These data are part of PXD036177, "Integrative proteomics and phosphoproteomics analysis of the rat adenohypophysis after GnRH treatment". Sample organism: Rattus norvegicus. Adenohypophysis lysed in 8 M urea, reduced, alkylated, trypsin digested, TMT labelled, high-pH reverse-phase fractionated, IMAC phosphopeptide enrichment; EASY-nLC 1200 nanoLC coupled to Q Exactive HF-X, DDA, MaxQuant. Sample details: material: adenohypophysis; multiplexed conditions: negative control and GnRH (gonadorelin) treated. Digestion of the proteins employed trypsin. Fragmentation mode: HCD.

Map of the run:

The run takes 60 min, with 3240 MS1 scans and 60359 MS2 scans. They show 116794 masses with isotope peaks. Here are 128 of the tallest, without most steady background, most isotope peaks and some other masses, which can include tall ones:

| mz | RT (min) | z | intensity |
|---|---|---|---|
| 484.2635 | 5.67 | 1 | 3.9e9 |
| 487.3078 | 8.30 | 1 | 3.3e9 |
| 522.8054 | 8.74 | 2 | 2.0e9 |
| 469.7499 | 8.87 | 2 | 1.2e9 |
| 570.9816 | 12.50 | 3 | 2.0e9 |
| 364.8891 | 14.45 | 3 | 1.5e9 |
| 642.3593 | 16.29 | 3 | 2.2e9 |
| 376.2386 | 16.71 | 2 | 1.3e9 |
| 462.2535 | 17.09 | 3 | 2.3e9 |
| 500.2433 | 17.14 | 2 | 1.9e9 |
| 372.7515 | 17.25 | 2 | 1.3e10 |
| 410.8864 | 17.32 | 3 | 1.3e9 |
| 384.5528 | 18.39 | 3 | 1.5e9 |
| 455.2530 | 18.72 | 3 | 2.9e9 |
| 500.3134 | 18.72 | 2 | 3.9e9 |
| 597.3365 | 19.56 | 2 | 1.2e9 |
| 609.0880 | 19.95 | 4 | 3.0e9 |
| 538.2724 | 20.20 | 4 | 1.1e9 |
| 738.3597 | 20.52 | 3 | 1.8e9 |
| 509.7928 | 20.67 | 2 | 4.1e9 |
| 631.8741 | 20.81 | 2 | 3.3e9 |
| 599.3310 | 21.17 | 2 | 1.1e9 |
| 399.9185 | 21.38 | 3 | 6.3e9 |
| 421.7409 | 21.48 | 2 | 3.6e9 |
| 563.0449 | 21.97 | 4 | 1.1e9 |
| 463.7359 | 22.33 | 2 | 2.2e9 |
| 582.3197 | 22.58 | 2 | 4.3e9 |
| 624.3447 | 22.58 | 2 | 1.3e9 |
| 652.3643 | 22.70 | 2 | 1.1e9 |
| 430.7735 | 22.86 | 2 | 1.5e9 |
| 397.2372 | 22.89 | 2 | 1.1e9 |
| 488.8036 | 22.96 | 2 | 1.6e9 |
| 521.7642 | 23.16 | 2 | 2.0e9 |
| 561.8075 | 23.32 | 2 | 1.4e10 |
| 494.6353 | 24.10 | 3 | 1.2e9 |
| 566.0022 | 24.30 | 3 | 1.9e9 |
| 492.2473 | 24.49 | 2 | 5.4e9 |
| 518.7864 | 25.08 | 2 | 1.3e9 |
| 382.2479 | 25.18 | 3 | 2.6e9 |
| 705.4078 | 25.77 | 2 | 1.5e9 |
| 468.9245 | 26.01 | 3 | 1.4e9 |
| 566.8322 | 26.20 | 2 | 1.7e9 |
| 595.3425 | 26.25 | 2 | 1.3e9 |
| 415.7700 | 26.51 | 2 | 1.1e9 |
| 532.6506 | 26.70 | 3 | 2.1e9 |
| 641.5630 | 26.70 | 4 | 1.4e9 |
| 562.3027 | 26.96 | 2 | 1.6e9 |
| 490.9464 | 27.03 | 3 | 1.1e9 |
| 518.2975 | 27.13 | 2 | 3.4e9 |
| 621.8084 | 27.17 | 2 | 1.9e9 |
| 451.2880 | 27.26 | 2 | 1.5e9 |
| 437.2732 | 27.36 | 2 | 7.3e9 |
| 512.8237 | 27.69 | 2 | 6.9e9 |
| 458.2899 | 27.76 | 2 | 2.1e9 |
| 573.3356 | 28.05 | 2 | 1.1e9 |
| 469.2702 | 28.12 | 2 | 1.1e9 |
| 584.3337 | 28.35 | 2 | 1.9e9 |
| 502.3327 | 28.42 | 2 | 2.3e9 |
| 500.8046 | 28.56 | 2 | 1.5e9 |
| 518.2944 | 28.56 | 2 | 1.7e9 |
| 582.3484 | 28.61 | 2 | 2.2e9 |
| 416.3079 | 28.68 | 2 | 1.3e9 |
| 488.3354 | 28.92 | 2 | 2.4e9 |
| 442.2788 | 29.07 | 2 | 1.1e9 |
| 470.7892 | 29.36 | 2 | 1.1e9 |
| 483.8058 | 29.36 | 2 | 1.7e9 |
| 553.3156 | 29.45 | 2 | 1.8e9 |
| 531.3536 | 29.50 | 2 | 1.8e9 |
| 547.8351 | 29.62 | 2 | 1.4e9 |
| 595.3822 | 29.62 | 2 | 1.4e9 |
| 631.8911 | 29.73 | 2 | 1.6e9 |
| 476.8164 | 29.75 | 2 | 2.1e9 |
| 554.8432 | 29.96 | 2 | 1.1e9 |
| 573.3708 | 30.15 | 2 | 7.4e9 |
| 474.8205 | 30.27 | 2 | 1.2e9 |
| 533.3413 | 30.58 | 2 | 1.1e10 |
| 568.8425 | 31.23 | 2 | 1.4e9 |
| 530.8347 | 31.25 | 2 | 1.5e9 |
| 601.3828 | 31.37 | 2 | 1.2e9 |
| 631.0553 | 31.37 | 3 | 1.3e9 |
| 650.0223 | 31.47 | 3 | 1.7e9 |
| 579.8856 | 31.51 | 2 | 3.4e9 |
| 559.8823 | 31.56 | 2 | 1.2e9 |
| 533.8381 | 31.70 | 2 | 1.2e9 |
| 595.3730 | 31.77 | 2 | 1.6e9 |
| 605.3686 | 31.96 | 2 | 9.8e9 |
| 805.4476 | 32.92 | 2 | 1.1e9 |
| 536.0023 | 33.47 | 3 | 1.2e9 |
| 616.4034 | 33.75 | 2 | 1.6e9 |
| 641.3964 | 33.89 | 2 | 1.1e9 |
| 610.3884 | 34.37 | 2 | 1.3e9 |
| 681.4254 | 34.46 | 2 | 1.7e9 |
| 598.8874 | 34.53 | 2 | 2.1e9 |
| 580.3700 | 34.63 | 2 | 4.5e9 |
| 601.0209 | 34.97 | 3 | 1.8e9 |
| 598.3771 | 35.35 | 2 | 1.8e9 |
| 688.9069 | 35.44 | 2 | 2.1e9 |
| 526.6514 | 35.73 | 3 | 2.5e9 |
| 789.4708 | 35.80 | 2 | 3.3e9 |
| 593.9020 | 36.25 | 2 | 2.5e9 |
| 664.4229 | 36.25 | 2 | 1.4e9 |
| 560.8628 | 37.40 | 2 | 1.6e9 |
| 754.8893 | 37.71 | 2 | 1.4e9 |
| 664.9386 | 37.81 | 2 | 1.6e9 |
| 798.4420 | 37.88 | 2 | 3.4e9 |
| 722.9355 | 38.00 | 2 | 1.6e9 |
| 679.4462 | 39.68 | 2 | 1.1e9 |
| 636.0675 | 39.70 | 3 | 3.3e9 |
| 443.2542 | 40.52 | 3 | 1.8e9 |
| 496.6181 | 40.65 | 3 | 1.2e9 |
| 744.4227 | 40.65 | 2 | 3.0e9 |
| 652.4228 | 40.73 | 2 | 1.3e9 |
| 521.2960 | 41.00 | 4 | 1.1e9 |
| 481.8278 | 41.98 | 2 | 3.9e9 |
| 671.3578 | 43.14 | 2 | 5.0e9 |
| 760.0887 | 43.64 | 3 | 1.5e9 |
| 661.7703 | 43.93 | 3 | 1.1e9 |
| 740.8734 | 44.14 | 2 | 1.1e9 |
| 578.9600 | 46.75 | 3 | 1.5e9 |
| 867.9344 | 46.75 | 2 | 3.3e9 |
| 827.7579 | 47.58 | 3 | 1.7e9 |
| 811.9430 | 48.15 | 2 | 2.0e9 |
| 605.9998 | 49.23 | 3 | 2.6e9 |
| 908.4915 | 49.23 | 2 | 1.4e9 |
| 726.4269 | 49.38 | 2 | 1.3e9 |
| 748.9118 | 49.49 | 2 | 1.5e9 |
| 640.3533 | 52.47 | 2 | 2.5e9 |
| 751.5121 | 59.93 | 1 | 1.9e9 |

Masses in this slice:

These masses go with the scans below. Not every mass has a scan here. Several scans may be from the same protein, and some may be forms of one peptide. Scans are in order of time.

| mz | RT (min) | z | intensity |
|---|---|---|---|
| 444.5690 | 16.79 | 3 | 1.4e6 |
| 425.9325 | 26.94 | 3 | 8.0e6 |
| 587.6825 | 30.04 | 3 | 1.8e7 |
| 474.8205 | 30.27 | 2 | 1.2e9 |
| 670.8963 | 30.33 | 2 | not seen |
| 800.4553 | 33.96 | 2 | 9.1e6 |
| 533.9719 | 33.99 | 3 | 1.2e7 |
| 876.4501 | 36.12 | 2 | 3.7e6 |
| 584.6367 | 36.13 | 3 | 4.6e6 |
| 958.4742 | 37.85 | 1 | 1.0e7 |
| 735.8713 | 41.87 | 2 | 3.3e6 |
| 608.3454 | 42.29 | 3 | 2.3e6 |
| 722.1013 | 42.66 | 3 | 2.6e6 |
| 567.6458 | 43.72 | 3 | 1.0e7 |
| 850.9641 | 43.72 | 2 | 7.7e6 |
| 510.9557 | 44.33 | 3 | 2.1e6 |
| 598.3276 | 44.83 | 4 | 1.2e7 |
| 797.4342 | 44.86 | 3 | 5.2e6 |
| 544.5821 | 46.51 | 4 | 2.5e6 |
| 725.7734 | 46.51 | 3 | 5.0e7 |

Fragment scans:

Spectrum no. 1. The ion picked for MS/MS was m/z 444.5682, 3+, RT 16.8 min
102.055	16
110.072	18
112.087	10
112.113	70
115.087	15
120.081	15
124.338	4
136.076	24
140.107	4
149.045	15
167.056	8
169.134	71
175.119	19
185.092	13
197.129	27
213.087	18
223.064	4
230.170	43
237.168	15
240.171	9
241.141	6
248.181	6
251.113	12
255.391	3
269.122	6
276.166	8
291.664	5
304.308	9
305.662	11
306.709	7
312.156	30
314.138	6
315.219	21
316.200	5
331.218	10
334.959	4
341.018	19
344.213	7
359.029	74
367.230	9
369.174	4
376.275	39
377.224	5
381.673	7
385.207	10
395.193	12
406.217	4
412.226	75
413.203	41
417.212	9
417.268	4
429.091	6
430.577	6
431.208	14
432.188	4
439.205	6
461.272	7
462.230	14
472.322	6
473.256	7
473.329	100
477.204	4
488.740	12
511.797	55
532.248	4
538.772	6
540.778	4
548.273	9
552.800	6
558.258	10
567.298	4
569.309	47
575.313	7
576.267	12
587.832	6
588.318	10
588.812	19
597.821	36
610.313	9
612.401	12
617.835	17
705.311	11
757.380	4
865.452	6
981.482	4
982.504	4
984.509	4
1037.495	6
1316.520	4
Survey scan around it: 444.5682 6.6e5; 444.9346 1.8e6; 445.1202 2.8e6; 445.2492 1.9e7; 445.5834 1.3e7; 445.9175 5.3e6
Ion assignments: imm E = 102.055, imm H = 110.072, imm R-NH3 = 112.087, imm F = 120.081, y1 = 175.119, intact tag = 230.170, b2 2+ = 241.141, y2 = 276.166, b3 2+ = 305.662, b1 = 367.230, y7-H2O 2+ = 417.212, y4 = 462.230, y5 = 575.313, b3 = 610.313, b4 = 757.380
Candidate peptides:
* (tmt)-HNEFIGETR [very likely]
From: Rabphilin-3A (Rph3a, P47709) (or a close relative)

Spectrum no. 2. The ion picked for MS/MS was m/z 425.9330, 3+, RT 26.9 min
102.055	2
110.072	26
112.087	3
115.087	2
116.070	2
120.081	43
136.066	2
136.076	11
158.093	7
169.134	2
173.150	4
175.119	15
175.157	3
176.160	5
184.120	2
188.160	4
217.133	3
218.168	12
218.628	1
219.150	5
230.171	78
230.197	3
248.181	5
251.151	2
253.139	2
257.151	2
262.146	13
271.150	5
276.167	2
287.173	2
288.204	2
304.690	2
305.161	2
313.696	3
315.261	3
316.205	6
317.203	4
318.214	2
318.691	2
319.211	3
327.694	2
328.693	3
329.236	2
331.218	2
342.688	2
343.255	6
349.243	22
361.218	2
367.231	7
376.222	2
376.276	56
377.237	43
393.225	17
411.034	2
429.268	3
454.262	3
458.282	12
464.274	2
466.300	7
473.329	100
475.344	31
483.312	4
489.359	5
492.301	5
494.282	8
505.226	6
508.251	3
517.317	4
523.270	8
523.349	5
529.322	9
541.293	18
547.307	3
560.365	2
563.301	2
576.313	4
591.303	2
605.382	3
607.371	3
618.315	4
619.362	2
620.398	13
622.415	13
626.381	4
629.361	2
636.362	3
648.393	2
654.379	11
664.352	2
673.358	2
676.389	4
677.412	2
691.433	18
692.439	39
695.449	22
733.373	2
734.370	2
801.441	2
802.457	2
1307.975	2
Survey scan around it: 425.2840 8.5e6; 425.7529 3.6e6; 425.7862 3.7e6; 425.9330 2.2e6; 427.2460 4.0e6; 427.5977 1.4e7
Ion assignments: imm H = 110.072, imm F = 120.081, b1 2+ = 184.120, b2-H2O 2+ = 218.628, intact tag = 230.171, b3-H2O 2+ = 262.146, b3 2+ = 271.150, b4-H2O 2+ = 318.691, b4 2+ = 327.694, b1 = 367.231, y1 = 376.276, b2 = 454.262, y2 = 475.344, b3 = 541.293, y3-NH3 = 605.382, y3 = 622.415, a4 = 626.381, b4-H2O = 636.362, b4 = 654.379, b5 = 801.441
Candidate peptides:
* (tmt)-HSSLFVK(tmt) [near certain]
From: Ubiquitin-protein ligase E3C (Ube3c, D3ZHB7)

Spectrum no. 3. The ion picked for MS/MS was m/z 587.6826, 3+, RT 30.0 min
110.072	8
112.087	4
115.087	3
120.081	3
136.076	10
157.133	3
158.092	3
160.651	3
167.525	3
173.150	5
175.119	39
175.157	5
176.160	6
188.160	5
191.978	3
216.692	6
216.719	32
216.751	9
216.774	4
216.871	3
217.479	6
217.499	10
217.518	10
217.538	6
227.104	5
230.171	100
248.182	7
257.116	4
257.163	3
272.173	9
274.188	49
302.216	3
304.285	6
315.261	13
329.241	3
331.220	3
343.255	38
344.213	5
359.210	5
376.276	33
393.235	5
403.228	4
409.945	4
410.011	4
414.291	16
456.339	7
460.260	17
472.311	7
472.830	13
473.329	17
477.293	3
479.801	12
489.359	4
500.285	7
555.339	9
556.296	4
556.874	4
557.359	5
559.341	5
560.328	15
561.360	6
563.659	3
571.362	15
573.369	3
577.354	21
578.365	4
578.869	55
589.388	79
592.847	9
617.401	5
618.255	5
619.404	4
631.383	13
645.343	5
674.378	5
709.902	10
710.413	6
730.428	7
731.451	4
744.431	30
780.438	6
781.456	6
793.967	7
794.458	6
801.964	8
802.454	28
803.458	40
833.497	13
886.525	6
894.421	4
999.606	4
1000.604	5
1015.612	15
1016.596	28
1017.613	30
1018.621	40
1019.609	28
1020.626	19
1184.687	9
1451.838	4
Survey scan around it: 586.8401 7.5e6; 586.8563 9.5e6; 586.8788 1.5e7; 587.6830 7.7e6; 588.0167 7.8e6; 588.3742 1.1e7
Ion assignments: imm R-NH3 = 112.087, imm Y = 136.076, y1-NH3 = 158.092, y1 = 175.119, intact tag = 230.171, y2-NH3 = 257.163, y2 = 274.188, a1 = 315.261, b1 = 343.255, y3 = 403.228, b2 = 414.291, y6 2+ = 479.801, y4 = 500.285, b3-H2O = 559.341, b3 = 577.354, y8 2+ = 592.847, b7 2+ = 631.383, y9 2+ = 674.378, y10 2+ = 709.902, b9 2+ = 744.431, b10 2+ = 793.967, b5 = 803.458, y8 = 1184.687
Candidate peptides:
* (tmt)-LAYPETK(tmt)PEVR [near certain]
From: Ubiquitin-protein ligase E3C (Ube3c, D3ZHB7)

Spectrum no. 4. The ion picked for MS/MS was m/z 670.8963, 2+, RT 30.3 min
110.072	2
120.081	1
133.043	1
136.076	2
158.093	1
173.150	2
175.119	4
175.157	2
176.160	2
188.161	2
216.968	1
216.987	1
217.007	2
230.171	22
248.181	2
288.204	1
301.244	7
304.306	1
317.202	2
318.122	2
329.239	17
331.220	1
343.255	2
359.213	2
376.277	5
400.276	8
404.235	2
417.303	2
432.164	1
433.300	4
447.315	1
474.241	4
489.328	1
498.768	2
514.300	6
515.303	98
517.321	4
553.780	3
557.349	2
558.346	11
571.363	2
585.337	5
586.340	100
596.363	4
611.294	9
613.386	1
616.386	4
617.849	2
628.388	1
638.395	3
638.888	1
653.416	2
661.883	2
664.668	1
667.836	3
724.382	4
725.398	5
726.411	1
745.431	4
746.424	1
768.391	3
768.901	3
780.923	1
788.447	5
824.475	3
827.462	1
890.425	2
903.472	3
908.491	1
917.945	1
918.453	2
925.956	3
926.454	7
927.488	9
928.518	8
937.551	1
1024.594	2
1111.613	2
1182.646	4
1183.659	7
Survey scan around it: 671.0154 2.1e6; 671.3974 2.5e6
Ion assignments: imm Y = 136.076, intact tag = 230.171, b1 = 317.202, y1 = 376.277, b2 = 404.235, y2 = 433.300, a3 = 489.328, b3 = 517.321, y3 = 596.363, b4 = 616.386, precursor-H2O 2+ = 661.883, y4 = 725.398, b5 = 745.431, y5 = 824.475, b6 = 908.491, y6 = 937.551, y7 = 1024.594
Candidate peptides:
* (tmt)-SSLVEYGK(tmt) [very likely]
From: Interferon-induced, double-stranded RNA-activated protein kinase (Eif2ak2, Q63184)

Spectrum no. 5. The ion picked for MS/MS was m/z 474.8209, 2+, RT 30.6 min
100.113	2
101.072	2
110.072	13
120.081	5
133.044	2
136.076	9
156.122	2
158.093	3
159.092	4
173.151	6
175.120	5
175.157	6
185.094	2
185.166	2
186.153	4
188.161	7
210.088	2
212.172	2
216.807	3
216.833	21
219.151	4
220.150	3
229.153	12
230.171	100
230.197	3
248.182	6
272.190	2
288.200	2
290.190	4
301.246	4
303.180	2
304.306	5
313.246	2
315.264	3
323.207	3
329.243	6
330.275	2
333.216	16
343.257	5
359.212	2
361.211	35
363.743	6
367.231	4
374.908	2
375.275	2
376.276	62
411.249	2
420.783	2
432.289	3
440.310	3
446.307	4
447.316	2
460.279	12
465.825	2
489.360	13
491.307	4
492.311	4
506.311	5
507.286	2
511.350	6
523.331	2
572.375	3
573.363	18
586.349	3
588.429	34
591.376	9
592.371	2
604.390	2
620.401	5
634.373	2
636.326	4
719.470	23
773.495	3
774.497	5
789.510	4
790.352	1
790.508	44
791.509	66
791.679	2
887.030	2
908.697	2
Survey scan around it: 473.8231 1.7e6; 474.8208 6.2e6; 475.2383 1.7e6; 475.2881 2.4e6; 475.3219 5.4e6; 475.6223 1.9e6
Ion assignments: no ion series assigned
Candidate peptides: unassigned

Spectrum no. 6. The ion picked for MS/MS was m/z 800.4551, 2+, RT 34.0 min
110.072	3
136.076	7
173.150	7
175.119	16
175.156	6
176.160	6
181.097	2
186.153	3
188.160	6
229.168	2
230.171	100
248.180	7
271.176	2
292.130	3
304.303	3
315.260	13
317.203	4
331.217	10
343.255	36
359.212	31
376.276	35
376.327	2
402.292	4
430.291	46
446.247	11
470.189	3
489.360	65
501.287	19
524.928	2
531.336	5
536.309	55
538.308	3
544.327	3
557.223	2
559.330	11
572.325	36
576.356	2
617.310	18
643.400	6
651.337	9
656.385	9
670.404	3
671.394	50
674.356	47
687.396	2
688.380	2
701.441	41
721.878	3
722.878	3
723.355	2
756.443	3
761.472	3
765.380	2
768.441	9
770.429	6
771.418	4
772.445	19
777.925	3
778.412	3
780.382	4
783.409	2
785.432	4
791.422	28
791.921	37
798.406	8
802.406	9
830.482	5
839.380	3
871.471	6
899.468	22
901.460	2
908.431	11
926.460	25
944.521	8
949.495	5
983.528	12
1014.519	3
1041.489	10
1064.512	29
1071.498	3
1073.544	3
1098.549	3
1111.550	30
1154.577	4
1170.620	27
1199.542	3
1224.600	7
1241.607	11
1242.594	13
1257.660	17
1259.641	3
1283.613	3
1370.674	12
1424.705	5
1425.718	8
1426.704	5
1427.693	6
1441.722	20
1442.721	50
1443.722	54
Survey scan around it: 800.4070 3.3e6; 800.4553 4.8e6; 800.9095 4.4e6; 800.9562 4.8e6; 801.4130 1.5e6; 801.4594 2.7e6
Ion assignments: intact tag = 230.171, a1 = 315.260, b1 = 343.255, y1 = 376.276, a2 = 402.292, b2 = 430.291, int PENE = 470.189, y2 = 489.360, b4 = 656.385, y4 = 701.441, b5 = 770.429, y5 = 830.482, a6 = 871.471, b6 = 899.468, y6 = 944.521, b8 = 1111.550, y8 = 1170.620, y9 = 1257.660
Candidate peptides:
* (tmt)-LSPENEPDLK(tmt) [near certain]
From: Ubiquitin-protein ligase E3C (Ube3c, D3ZHB7)

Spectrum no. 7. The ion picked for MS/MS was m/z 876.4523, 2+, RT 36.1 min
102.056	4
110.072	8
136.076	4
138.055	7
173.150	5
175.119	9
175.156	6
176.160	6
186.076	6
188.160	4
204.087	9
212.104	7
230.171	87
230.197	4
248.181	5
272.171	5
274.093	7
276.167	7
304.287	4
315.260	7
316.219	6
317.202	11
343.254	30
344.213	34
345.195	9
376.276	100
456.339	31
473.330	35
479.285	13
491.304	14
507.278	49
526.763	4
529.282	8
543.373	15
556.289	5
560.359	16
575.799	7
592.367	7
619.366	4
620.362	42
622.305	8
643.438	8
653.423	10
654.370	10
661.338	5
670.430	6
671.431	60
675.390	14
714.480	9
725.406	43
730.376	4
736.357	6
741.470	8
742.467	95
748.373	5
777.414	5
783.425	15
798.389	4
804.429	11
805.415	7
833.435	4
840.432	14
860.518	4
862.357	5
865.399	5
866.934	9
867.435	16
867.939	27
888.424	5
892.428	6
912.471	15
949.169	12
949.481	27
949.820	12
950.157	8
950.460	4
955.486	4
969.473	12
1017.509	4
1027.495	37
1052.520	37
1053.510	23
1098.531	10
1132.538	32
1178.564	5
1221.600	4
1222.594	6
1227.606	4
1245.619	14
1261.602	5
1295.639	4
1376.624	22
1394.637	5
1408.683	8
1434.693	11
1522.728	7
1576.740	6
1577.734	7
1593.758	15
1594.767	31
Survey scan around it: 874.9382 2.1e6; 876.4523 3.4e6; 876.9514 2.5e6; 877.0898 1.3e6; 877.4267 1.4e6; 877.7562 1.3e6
Ion assignments: imm E = 102.056, imm Y = 136.076, intact tag = 230.171, a1 = 316.219, b1 = 344.213, y1 = 376.276, a2 = 479.285, y2 = 491.304, b2 = 507.278, a3 = 592.367, b3 = 620.362, y3 = 654.370, y4 = 725.406, b4 = 783.425, y5 = 840.432, precursor-NH3 2+ = 867.939, b5 = 912.471, y6 = 969.473, b6 = 1027.495, b7 = 1098.531, y7 = 1132.538, y8-H2O = 1227.606, y8 = 1245.619, b8 = 1261.602, b9 = 1376.624, y9 = 1408.683
Candidate peptides:
* (tmt)-NYIYEDAYDK(tmt) [near certain]
From: Ubiquitin-protein ligase E3C (Ube3c, D3ZHB7)

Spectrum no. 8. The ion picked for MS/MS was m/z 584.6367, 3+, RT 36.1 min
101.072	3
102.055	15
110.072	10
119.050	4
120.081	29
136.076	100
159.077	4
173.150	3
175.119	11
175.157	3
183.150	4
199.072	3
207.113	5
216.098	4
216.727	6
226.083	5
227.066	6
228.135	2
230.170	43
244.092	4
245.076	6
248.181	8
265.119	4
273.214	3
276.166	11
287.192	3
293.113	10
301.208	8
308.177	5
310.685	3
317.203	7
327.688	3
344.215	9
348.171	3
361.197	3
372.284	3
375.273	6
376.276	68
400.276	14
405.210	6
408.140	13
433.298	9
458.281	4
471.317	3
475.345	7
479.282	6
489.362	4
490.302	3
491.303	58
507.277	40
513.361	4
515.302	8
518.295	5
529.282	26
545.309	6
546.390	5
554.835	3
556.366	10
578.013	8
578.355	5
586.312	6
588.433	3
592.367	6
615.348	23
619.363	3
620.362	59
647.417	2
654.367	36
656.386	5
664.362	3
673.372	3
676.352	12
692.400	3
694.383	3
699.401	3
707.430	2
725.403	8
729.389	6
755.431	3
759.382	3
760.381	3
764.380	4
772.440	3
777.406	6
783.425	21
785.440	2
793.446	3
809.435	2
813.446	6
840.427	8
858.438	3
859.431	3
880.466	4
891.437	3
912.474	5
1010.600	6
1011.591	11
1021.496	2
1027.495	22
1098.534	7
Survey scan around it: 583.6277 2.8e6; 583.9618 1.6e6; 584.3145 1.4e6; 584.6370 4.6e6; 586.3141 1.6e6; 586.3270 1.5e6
The same neutral mass as scan 7, at another charge and at about the same time. The peaks in common include scan 7's b5, b6, b7, y1, y2, y3, y4 and y5.
Ion assignments: imm E = 102.055, imm Y = 136.076, int ED-H2O = 227.066, intact tag = 230.170, int ED = 245.076, int YE-CO = 265.119, int YE = 293.113, y3 2+ = 327.688, b1 = 344.215, y1 = 376.276, int YED = 408.140, a2 = 479.282, y2 = 491.303, b2 = 507.277, a3 = 592.367, b3 = 620.362, y3 = 654.367, y4 = 725.403, a4 = 755.431, b4 = 783.425, y5 = 840.427, b5 = 912.474, b6 = 1027.495, b7 = 1098.534
Candidate peptides:
* (tmt)-NYIYEDAYDK(tmt) [near certain]
From: Ubiquitin-protein ligase E3C (Ube3c, D3ZHB7)
Looks chimeric with: (tmt)-SPDFTNENPLETR (3+, m/z 583.63): y1 = 175.119, y2 = 276.166, y3 = 405.210, y4 = 518.295, b3 = 529.282, y5 = 615.348, b4 = 676.352, y6 = 729.389, y7 = 858.438, b6 = 891.437

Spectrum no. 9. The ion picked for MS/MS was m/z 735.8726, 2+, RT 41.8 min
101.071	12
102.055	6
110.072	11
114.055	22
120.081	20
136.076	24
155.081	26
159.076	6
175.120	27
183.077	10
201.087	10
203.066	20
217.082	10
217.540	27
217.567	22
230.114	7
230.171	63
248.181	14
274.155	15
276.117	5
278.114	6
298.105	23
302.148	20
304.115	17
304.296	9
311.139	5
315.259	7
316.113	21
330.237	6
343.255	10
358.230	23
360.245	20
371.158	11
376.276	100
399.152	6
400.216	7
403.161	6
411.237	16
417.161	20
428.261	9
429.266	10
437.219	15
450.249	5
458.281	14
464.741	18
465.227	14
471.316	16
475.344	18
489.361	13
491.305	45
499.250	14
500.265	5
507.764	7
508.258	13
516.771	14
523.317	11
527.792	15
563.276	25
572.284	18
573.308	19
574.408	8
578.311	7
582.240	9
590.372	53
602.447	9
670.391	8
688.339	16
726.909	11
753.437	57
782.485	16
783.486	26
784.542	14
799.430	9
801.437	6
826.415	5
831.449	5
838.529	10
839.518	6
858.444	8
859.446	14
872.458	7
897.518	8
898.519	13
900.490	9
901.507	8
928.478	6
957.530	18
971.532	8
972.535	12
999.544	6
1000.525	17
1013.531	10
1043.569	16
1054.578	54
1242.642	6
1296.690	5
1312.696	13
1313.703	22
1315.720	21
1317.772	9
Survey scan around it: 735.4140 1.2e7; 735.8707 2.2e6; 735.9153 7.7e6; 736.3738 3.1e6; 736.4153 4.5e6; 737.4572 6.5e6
Ion assignments: b1 = 114.055, imm F = 120.081, imm Y = 136.076, b2-H2O = 183.077, b2 = 201.087, intact tag = 230.171, b3-H2O = 298.105, int PGF = 302.148, int SDT = 304.115, b3 = 316.113, int DTPG = 371.158, y1 = 376.276, b4-H2O = 399.152, b4 = 417.161, y2 = 491.305, y7 2+ = 527.792, y8 2+ = 578.311, y3 = 590.372, y4 = 753.437, y5 = 900.490, y6 = 957.530, y7 = 1054.578
Candidate peptides:
* (ac)-ASDTPGFYVDK(tmt) [near certain]
From: Interferon-induced, double-stranded RNA-activated protein kinase (Eif2ak2, Q63184)

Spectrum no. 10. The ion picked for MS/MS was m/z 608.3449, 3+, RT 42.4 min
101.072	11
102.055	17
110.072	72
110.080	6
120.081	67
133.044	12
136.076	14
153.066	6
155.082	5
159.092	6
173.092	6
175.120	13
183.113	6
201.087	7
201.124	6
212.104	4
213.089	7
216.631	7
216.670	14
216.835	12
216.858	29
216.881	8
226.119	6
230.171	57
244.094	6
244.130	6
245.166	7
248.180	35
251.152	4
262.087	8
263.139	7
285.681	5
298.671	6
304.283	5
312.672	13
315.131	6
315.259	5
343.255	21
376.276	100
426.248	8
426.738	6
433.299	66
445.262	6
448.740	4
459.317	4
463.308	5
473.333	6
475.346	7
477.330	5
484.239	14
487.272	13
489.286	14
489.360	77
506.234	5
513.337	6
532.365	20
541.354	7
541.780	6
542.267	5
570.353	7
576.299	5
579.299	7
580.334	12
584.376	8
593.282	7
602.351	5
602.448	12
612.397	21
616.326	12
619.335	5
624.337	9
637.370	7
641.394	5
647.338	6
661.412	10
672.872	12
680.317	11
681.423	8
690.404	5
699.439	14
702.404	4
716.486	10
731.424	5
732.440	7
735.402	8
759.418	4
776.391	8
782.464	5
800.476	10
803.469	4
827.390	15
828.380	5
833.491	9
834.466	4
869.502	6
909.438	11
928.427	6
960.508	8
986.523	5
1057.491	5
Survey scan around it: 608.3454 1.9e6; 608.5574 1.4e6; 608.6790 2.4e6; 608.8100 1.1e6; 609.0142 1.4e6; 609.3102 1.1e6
Ion assignments: imm C(cam) = 133.044, intact tag = 230.171, a1 = 315.259, b1 = 343.255, y1 = 376.276, y2 = 489.360, b3 = 541.354, y3 = 602.448, b4 = 612.397, b5-H2O = 681.423, y4 = 716.486, b6-H2O = 782.464, b6 = 800.476, b7 = 960.508
Candidate peptides:
* (tmt)-LPTASTC(cam)M(ox)NLLK(tmt) [near certain]
From: Ubiquitin-protein ligase E3C (Ube3c, D3ZHB7)
Looks chimeric with: (tmt)-M(ox)TDSFTEQADQVTAEVGK(tmt) (4+, m/z 608.56): y2 = 433.299, y3 = 532.365, b3 = 593.282, y4 = 661.412, b4 = 680.317, y6 = 833.491, b6 = 928.427

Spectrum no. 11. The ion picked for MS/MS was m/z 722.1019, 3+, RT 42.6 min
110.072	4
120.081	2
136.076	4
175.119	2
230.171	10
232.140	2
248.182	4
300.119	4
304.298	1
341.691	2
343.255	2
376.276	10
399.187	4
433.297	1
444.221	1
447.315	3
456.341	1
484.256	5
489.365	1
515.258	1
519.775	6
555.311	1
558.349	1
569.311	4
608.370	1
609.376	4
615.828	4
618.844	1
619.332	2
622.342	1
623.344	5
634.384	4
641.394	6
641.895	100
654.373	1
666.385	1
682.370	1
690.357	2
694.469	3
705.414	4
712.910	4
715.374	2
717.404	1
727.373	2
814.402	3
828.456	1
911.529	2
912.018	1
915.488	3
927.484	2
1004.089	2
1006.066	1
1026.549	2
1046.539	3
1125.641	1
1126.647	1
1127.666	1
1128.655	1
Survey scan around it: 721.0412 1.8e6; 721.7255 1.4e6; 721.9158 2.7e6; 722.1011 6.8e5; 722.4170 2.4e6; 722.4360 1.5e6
Ion assignments: imm Y = 136.076, intact tag = 230.171, b1 = 343.255, y1 = 376.276, b2 = 456.341, y7 2+ = 666.385, y11 2+ = 911.529
Candidate peptides:
* (tmt)-ILYLTPEQEK(tmt)DK(tmt) [very likely]
From: Eukaryotic peptide chain release factor subunit 1 (Etf1, Q5U2Q7)

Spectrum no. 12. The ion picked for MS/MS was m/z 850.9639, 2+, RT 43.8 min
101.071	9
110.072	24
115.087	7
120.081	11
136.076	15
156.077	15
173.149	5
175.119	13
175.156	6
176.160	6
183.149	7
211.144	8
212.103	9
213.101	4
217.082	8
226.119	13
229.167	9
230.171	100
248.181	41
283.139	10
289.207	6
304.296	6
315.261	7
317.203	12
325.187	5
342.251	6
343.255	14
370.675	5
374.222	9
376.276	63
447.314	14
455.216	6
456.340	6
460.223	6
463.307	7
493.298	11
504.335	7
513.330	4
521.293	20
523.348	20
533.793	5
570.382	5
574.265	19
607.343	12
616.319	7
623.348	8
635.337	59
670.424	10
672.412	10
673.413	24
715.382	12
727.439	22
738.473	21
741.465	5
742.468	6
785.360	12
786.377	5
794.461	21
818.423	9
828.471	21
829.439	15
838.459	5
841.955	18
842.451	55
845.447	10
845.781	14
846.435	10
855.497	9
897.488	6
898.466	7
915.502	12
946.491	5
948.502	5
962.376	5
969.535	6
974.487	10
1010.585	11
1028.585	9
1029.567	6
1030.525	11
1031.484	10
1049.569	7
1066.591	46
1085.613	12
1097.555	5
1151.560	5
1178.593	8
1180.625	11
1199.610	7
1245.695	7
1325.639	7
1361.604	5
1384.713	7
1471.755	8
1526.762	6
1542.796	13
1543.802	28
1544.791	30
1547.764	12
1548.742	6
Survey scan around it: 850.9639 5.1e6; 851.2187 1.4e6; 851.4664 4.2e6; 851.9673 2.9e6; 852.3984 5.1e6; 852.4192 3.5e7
Ion assignments: imm Q = 101.071, imm F = 120.081, intact tag = 230.171, a1 = 289.207, b1 = 317.203, b2 = 374.222, y1 = 376.276, a3 = 493.298, b3 = 521.293, y2 = 523.348, y7 2+ = 533.793, a4 = 607.343, b4 = 635.337, y3 = 670.424, y4 = 727.439, y5-NH3 = 838.459, precursor-H2O 2+ = 841.955, precursor-NH3 2+ = 842.451, b6 = 846.435, y5 = 855.497, a7 = 946.491, y6 = 969.535, b7 = 974.487, y7-NH3 = 1049.569, y7 = 1066.591, b9 = 1178.593, y8 = 1180.625, b10 = 1325.639, y10 = 1384.713
Candidate peptides:
* (tmt)-SGFNPNQGFFK(tmt) [near certain]
From: Ubiquitin-protein ligase E3C (Ube3c, D3ZHB7)

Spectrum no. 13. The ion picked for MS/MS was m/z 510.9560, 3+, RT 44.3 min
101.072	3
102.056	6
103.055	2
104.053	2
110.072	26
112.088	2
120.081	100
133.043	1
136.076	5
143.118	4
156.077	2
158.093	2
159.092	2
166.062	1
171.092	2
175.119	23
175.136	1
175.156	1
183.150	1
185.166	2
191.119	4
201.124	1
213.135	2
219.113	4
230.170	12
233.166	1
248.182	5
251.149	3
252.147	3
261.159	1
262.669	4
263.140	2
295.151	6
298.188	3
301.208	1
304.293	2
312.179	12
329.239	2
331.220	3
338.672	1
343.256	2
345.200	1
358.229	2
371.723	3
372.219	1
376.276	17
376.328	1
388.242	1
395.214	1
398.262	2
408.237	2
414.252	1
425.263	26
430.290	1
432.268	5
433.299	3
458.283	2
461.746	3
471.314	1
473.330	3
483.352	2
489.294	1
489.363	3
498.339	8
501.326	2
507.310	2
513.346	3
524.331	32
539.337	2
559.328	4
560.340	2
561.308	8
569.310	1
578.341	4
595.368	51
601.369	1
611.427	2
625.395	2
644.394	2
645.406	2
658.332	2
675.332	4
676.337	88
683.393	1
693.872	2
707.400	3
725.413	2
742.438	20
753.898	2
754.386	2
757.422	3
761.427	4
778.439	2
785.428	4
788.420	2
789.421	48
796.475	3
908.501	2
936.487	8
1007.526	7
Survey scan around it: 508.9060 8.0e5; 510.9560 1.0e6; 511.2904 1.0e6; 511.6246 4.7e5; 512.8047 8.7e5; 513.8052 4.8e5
Ion assignments: imm E = 102.056, imm H = 110.072, imm R-NH3 = 112.088, imm F = 120.081, y1-NH3 = 158.093, y1 = 175.119, int FA-CO = 191.119, y3 2+ = 213.135, int FA = 219.113, intact tag = 230.170, int LF-CO = 233.166, int IH = 251.149, int LF = 261.159, y4 2+ = 262.669, y2-NH3 = 295.151, y5 2+ = 298.188, y2 = 312.179, b1 = 331.220, y6 2+ = 371.723, y3-NH3 = 408.237, b2-H2O = 414.252, y3 = 425.263, b2 = 432.268, y4-NH3 = 507.310, y4 = 524.331, b3 = 561.308, y5-NH3 = 578.341, y5 = 595.368, b4-H2O = 658.332, b4 = 676.337, y6-NH3 = 725.413, y6 = 742.438, a5 = 761.427, b5 = 789.421, a6 = 908.501, b6 = 936.487, b7 = 1007.526
Candidate peptides:
* (tmt)-TTEDLFAVIHR [near certain]
From: NHS actin remodeling regulator (Nhs, A0A0G2JXJ0)

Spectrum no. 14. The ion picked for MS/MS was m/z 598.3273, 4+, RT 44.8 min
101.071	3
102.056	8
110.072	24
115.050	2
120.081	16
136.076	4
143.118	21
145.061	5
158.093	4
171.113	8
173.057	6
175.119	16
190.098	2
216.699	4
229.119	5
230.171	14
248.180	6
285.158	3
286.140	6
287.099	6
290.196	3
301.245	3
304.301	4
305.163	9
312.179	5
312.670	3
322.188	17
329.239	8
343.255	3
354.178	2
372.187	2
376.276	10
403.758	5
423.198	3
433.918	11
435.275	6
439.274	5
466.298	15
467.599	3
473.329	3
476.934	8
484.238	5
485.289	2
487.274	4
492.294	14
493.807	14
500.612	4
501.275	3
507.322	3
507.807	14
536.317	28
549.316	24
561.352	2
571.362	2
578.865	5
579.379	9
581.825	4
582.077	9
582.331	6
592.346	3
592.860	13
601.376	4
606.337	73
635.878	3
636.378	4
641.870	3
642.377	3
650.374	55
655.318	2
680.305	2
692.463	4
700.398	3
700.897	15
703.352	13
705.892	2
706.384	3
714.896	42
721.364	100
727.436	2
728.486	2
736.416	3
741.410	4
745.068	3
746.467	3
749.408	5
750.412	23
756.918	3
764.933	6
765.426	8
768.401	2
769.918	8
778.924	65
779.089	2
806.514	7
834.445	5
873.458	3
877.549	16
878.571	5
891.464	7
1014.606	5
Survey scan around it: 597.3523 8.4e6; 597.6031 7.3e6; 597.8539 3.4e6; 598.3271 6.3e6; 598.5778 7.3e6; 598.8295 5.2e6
Ion assignments: imm E = 102.056, imm H = 110.072, int GG = 115.050, imm F = 120.081, int GL-CO = 143.118, int DG-CO = 145.061, y1-NH3 = 158.093, int GL = 171.113, int DG = 173.057, y1 = 175.119, int LD = 229.119, intact tag = 230.171, int GGGI = 285.158, int GLD = 286.140, int DGGG = 287.099, b3 2+ = 290.196, a1 = 301.245, y2-NH3 = 305.163, y2 = 322.188, b1 = 329.239, b5 2+ = 403.758, int HGLD = 423.198, b10 3+ = 433.918, y3 = 435.275, b6 2+ = 439.274, b2 = 466.298, b11 3+ = 476.934, y4 = 492.294, b12 3+ = 500.612, b7 2+ = 507.807, b8 2+ = 536.317, y5 = 549.316, b3 = 579.379, b9 2+ = 592.860, y6 = 606.337, b10 2+ = 650.374, b4 = 692.463, y7-H2O = 703.352, b11-H2O 2+ = 705.892, b11-NH3 2+ = 706.384, b11 2+ = 714.896, y7 = 721.364, b12-H2O 2+ = 741.410, b12 2+ = 750.412, b13-H2O 2+ = 769.918, b13 2+ = 778.924, b5 = 806.514, y8 = 834.445, y9-H2O = 873.458, b6 = 877.549, y9 = 891.464, b7 = 1014.606
Candidate peptides:
* (tmt)-VHLLNAHGLDEAGIDGGGIFR [near certain]
From: Ubiquitin-protein ligase E3C (Ube3c, D3ZHB7)

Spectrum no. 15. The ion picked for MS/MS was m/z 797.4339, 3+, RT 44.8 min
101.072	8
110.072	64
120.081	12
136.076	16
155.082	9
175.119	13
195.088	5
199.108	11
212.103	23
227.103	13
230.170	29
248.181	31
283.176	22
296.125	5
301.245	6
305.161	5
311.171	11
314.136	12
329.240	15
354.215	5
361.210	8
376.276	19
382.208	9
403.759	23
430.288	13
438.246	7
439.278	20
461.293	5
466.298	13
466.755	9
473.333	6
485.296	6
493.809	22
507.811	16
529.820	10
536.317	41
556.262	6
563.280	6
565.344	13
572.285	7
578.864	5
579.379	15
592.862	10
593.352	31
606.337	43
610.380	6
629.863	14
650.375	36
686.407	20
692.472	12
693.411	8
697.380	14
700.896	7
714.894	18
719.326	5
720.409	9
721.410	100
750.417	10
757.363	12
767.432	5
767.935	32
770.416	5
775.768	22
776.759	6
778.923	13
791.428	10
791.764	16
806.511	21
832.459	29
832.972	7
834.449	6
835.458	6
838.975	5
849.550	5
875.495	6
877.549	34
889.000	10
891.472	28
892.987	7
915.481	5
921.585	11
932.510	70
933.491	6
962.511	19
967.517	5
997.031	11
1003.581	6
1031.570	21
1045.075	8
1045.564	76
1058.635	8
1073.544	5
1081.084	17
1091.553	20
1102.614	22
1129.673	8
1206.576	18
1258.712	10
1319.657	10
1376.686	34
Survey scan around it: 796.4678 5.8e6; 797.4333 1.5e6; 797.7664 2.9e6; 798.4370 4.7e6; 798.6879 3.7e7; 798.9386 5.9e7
The same neutral mass as scan 14, in a different charge state and at about the same time. Shared peaks include that scan's b10 2+, b11 2+, b12 2+, b13 2+, y1, y6, y8 and y9.
Ion assignments: imm H = 110.072, imm F = 120.081, y1 = 175.119, intact tag = 230.170, a1 = 301.245, y2-NH3 = 305.161, b1 = 329.240, b5 2+ = 403.759, b6 2+ = 439.278, b2 = 466.298, b7 2+ = 507.811, b8 2+ = 536.317, b3 = 579.379, b9 2+ = 592.862, y6 = 606.337, b10 2+ = 650.375, b4 = 692.472, b11 2+ = 714.894, b12 2+ = 750.417, b13-NH3 2+ = 770.416, b13 2+ = 778.923, precursor-H2O 3+ = 791.428, precursor-NH3 3+ = 791.764, b5 = 806.511, y8 = 834.449, b14 2+ = 835.458, a6 = 849.550, b6 = 877.549, y9 = 891.472, b15 2+ = 892.987, y10 = 962.511, y11-H2O = 1073.544, y11 = 1091.553, y12 = 1206.576, y13 = 1319.657, y14 = 1376.686
Candidate peptides:
* (tmt)-VHLLNAHGLDEAGIDGGGIFR [near certain]
From: Ubiquitin-protein ligase E3C (Ube3c, D3ZHB7)

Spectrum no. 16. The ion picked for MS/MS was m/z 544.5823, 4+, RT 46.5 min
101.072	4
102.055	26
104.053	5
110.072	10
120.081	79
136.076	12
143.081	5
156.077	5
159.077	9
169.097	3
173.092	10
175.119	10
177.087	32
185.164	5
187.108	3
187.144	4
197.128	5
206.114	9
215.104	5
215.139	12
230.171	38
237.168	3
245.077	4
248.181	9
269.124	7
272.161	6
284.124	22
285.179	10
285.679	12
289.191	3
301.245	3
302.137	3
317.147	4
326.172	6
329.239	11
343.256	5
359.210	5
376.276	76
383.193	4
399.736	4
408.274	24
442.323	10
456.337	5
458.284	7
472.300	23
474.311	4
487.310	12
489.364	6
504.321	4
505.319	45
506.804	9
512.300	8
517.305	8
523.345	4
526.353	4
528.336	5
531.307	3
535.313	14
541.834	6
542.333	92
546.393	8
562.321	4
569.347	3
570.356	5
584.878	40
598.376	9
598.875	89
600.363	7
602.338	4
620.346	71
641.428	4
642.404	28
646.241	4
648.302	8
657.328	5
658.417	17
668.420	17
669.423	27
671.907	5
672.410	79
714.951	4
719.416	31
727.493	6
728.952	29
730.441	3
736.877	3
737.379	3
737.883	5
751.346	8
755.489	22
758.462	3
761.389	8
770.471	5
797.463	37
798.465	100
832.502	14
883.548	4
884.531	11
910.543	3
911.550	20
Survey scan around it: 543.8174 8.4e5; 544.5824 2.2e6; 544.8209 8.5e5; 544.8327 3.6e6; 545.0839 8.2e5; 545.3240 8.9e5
Ion assignments: imm E = 102.055, imm F = 120.081, int VD-CO = 187.108, int VD = 215.104, intact tag = 230.171, int DE = 245.077, int PGN = 269.124, y1 = 376.276, b3 2+ = 408.274, b2 = 458.284, y2-H2O = 487.310, y2 = 505.319, b6 2+ = 542.333, b7 2+ = 598.875, y3-H2O = 602.338, y3 = 620.346, b8 2+ = 672.410, y4 = 719.416, b9 2+ = 728.952, y5 = 832.502
Candidate peptides:
* (tmt)-DLK(tmt)PGNIFLVDEK(tmt) [near certain]
From: Interferon-induced, double-stranded RNA-activated protein kinase (Eif2ak2, Q63184)

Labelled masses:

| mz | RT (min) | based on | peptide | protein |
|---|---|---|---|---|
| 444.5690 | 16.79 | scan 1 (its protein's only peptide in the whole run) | (tmt)-HNEFIGETR | Rph3a (or a close relative) (rests on one peptide) |
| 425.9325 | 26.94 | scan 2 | (tmt)-HSSLFVK(tmt) | Ube3c |
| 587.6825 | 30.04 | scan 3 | (tmt)-LAYPETK(tmt)PEVR | Ube3c |
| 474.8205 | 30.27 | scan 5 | unlabelled | - |
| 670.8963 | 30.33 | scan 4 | (tmt)-SSLVEYGK(tmt) | Eif2ak2 |
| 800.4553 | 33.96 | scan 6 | (tmt)-LSPENEPDLK(tmt) | Ube3c |
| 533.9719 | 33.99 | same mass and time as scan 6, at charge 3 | (tmt)-LSPENEPDLK(tmt) | Ube3c |
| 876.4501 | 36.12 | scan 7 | (tmt)-NYIYEDAYDK(tmt) | Ube3c |
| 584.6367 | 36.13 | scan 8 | (tmt)-NYIYEDAYDK(tmt) | Ube3c |
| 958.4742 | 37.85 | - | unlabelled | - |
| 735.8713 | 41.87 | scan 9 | (ac)-ASDTPGFYVDK(tmt) | Eif2ak2 |
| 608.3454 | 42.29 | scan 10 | (tmt)-LPTASTC(cam)M(ox)NLLK(tmt) | Ube3c |
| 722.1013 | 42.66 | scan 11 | (tmt)-ILYLTPEQEK(tmt)DK(tmt) | Etf1 |
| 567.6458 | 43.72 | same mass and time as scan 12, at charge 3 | (tmt)-SGFNPNQGFFK(tmt) | Ube3c |
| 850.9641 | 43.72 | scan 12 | (tmt)-SGFNPNQGFFK(tmt) | Ube3c |
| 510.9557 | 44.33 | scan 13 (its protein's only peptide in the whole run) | (tmt)-TTEDLFAVIHR | Nhs (rests on one peptide) |
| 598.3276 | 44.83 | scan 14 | (tmt)-VHLLNAHGLDEAGIDGGGIFR | Ube3c |
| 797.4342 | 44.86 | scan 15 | (tmt)-VHLLNAHGLDEAGIDGGGIFR | Ube3c |
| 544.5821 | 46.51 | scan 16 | (tmt)-DLK(tmt)PGNIFLVDEK(tmt) | Eif2ak2 |
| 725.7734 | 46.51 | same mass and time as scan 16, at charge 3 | (tmt)-DLK(tmt)PGNIFLVDEK(tmt) | Eif2ak2 |

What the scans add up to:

- Scans 2, 3, 6, 7, 8, 10, 12, 14 and 15: 7 peptides of Ubiquitin-protein ligase E3C (Ube3c, D3ZHB7). These scans cover residues 124-130, 559-569, 730-749, 754-774, 783-793 and 1045-1056 of its 1083 residues.
- Scans 4, 9 and 16: 3 peptides of Interferon-induced, double-stranded RNA-activated protein kinase (Eif2ak2, Q63184). These scans cover residues 2-12, 373-385 and 421-428 of its 513 residues.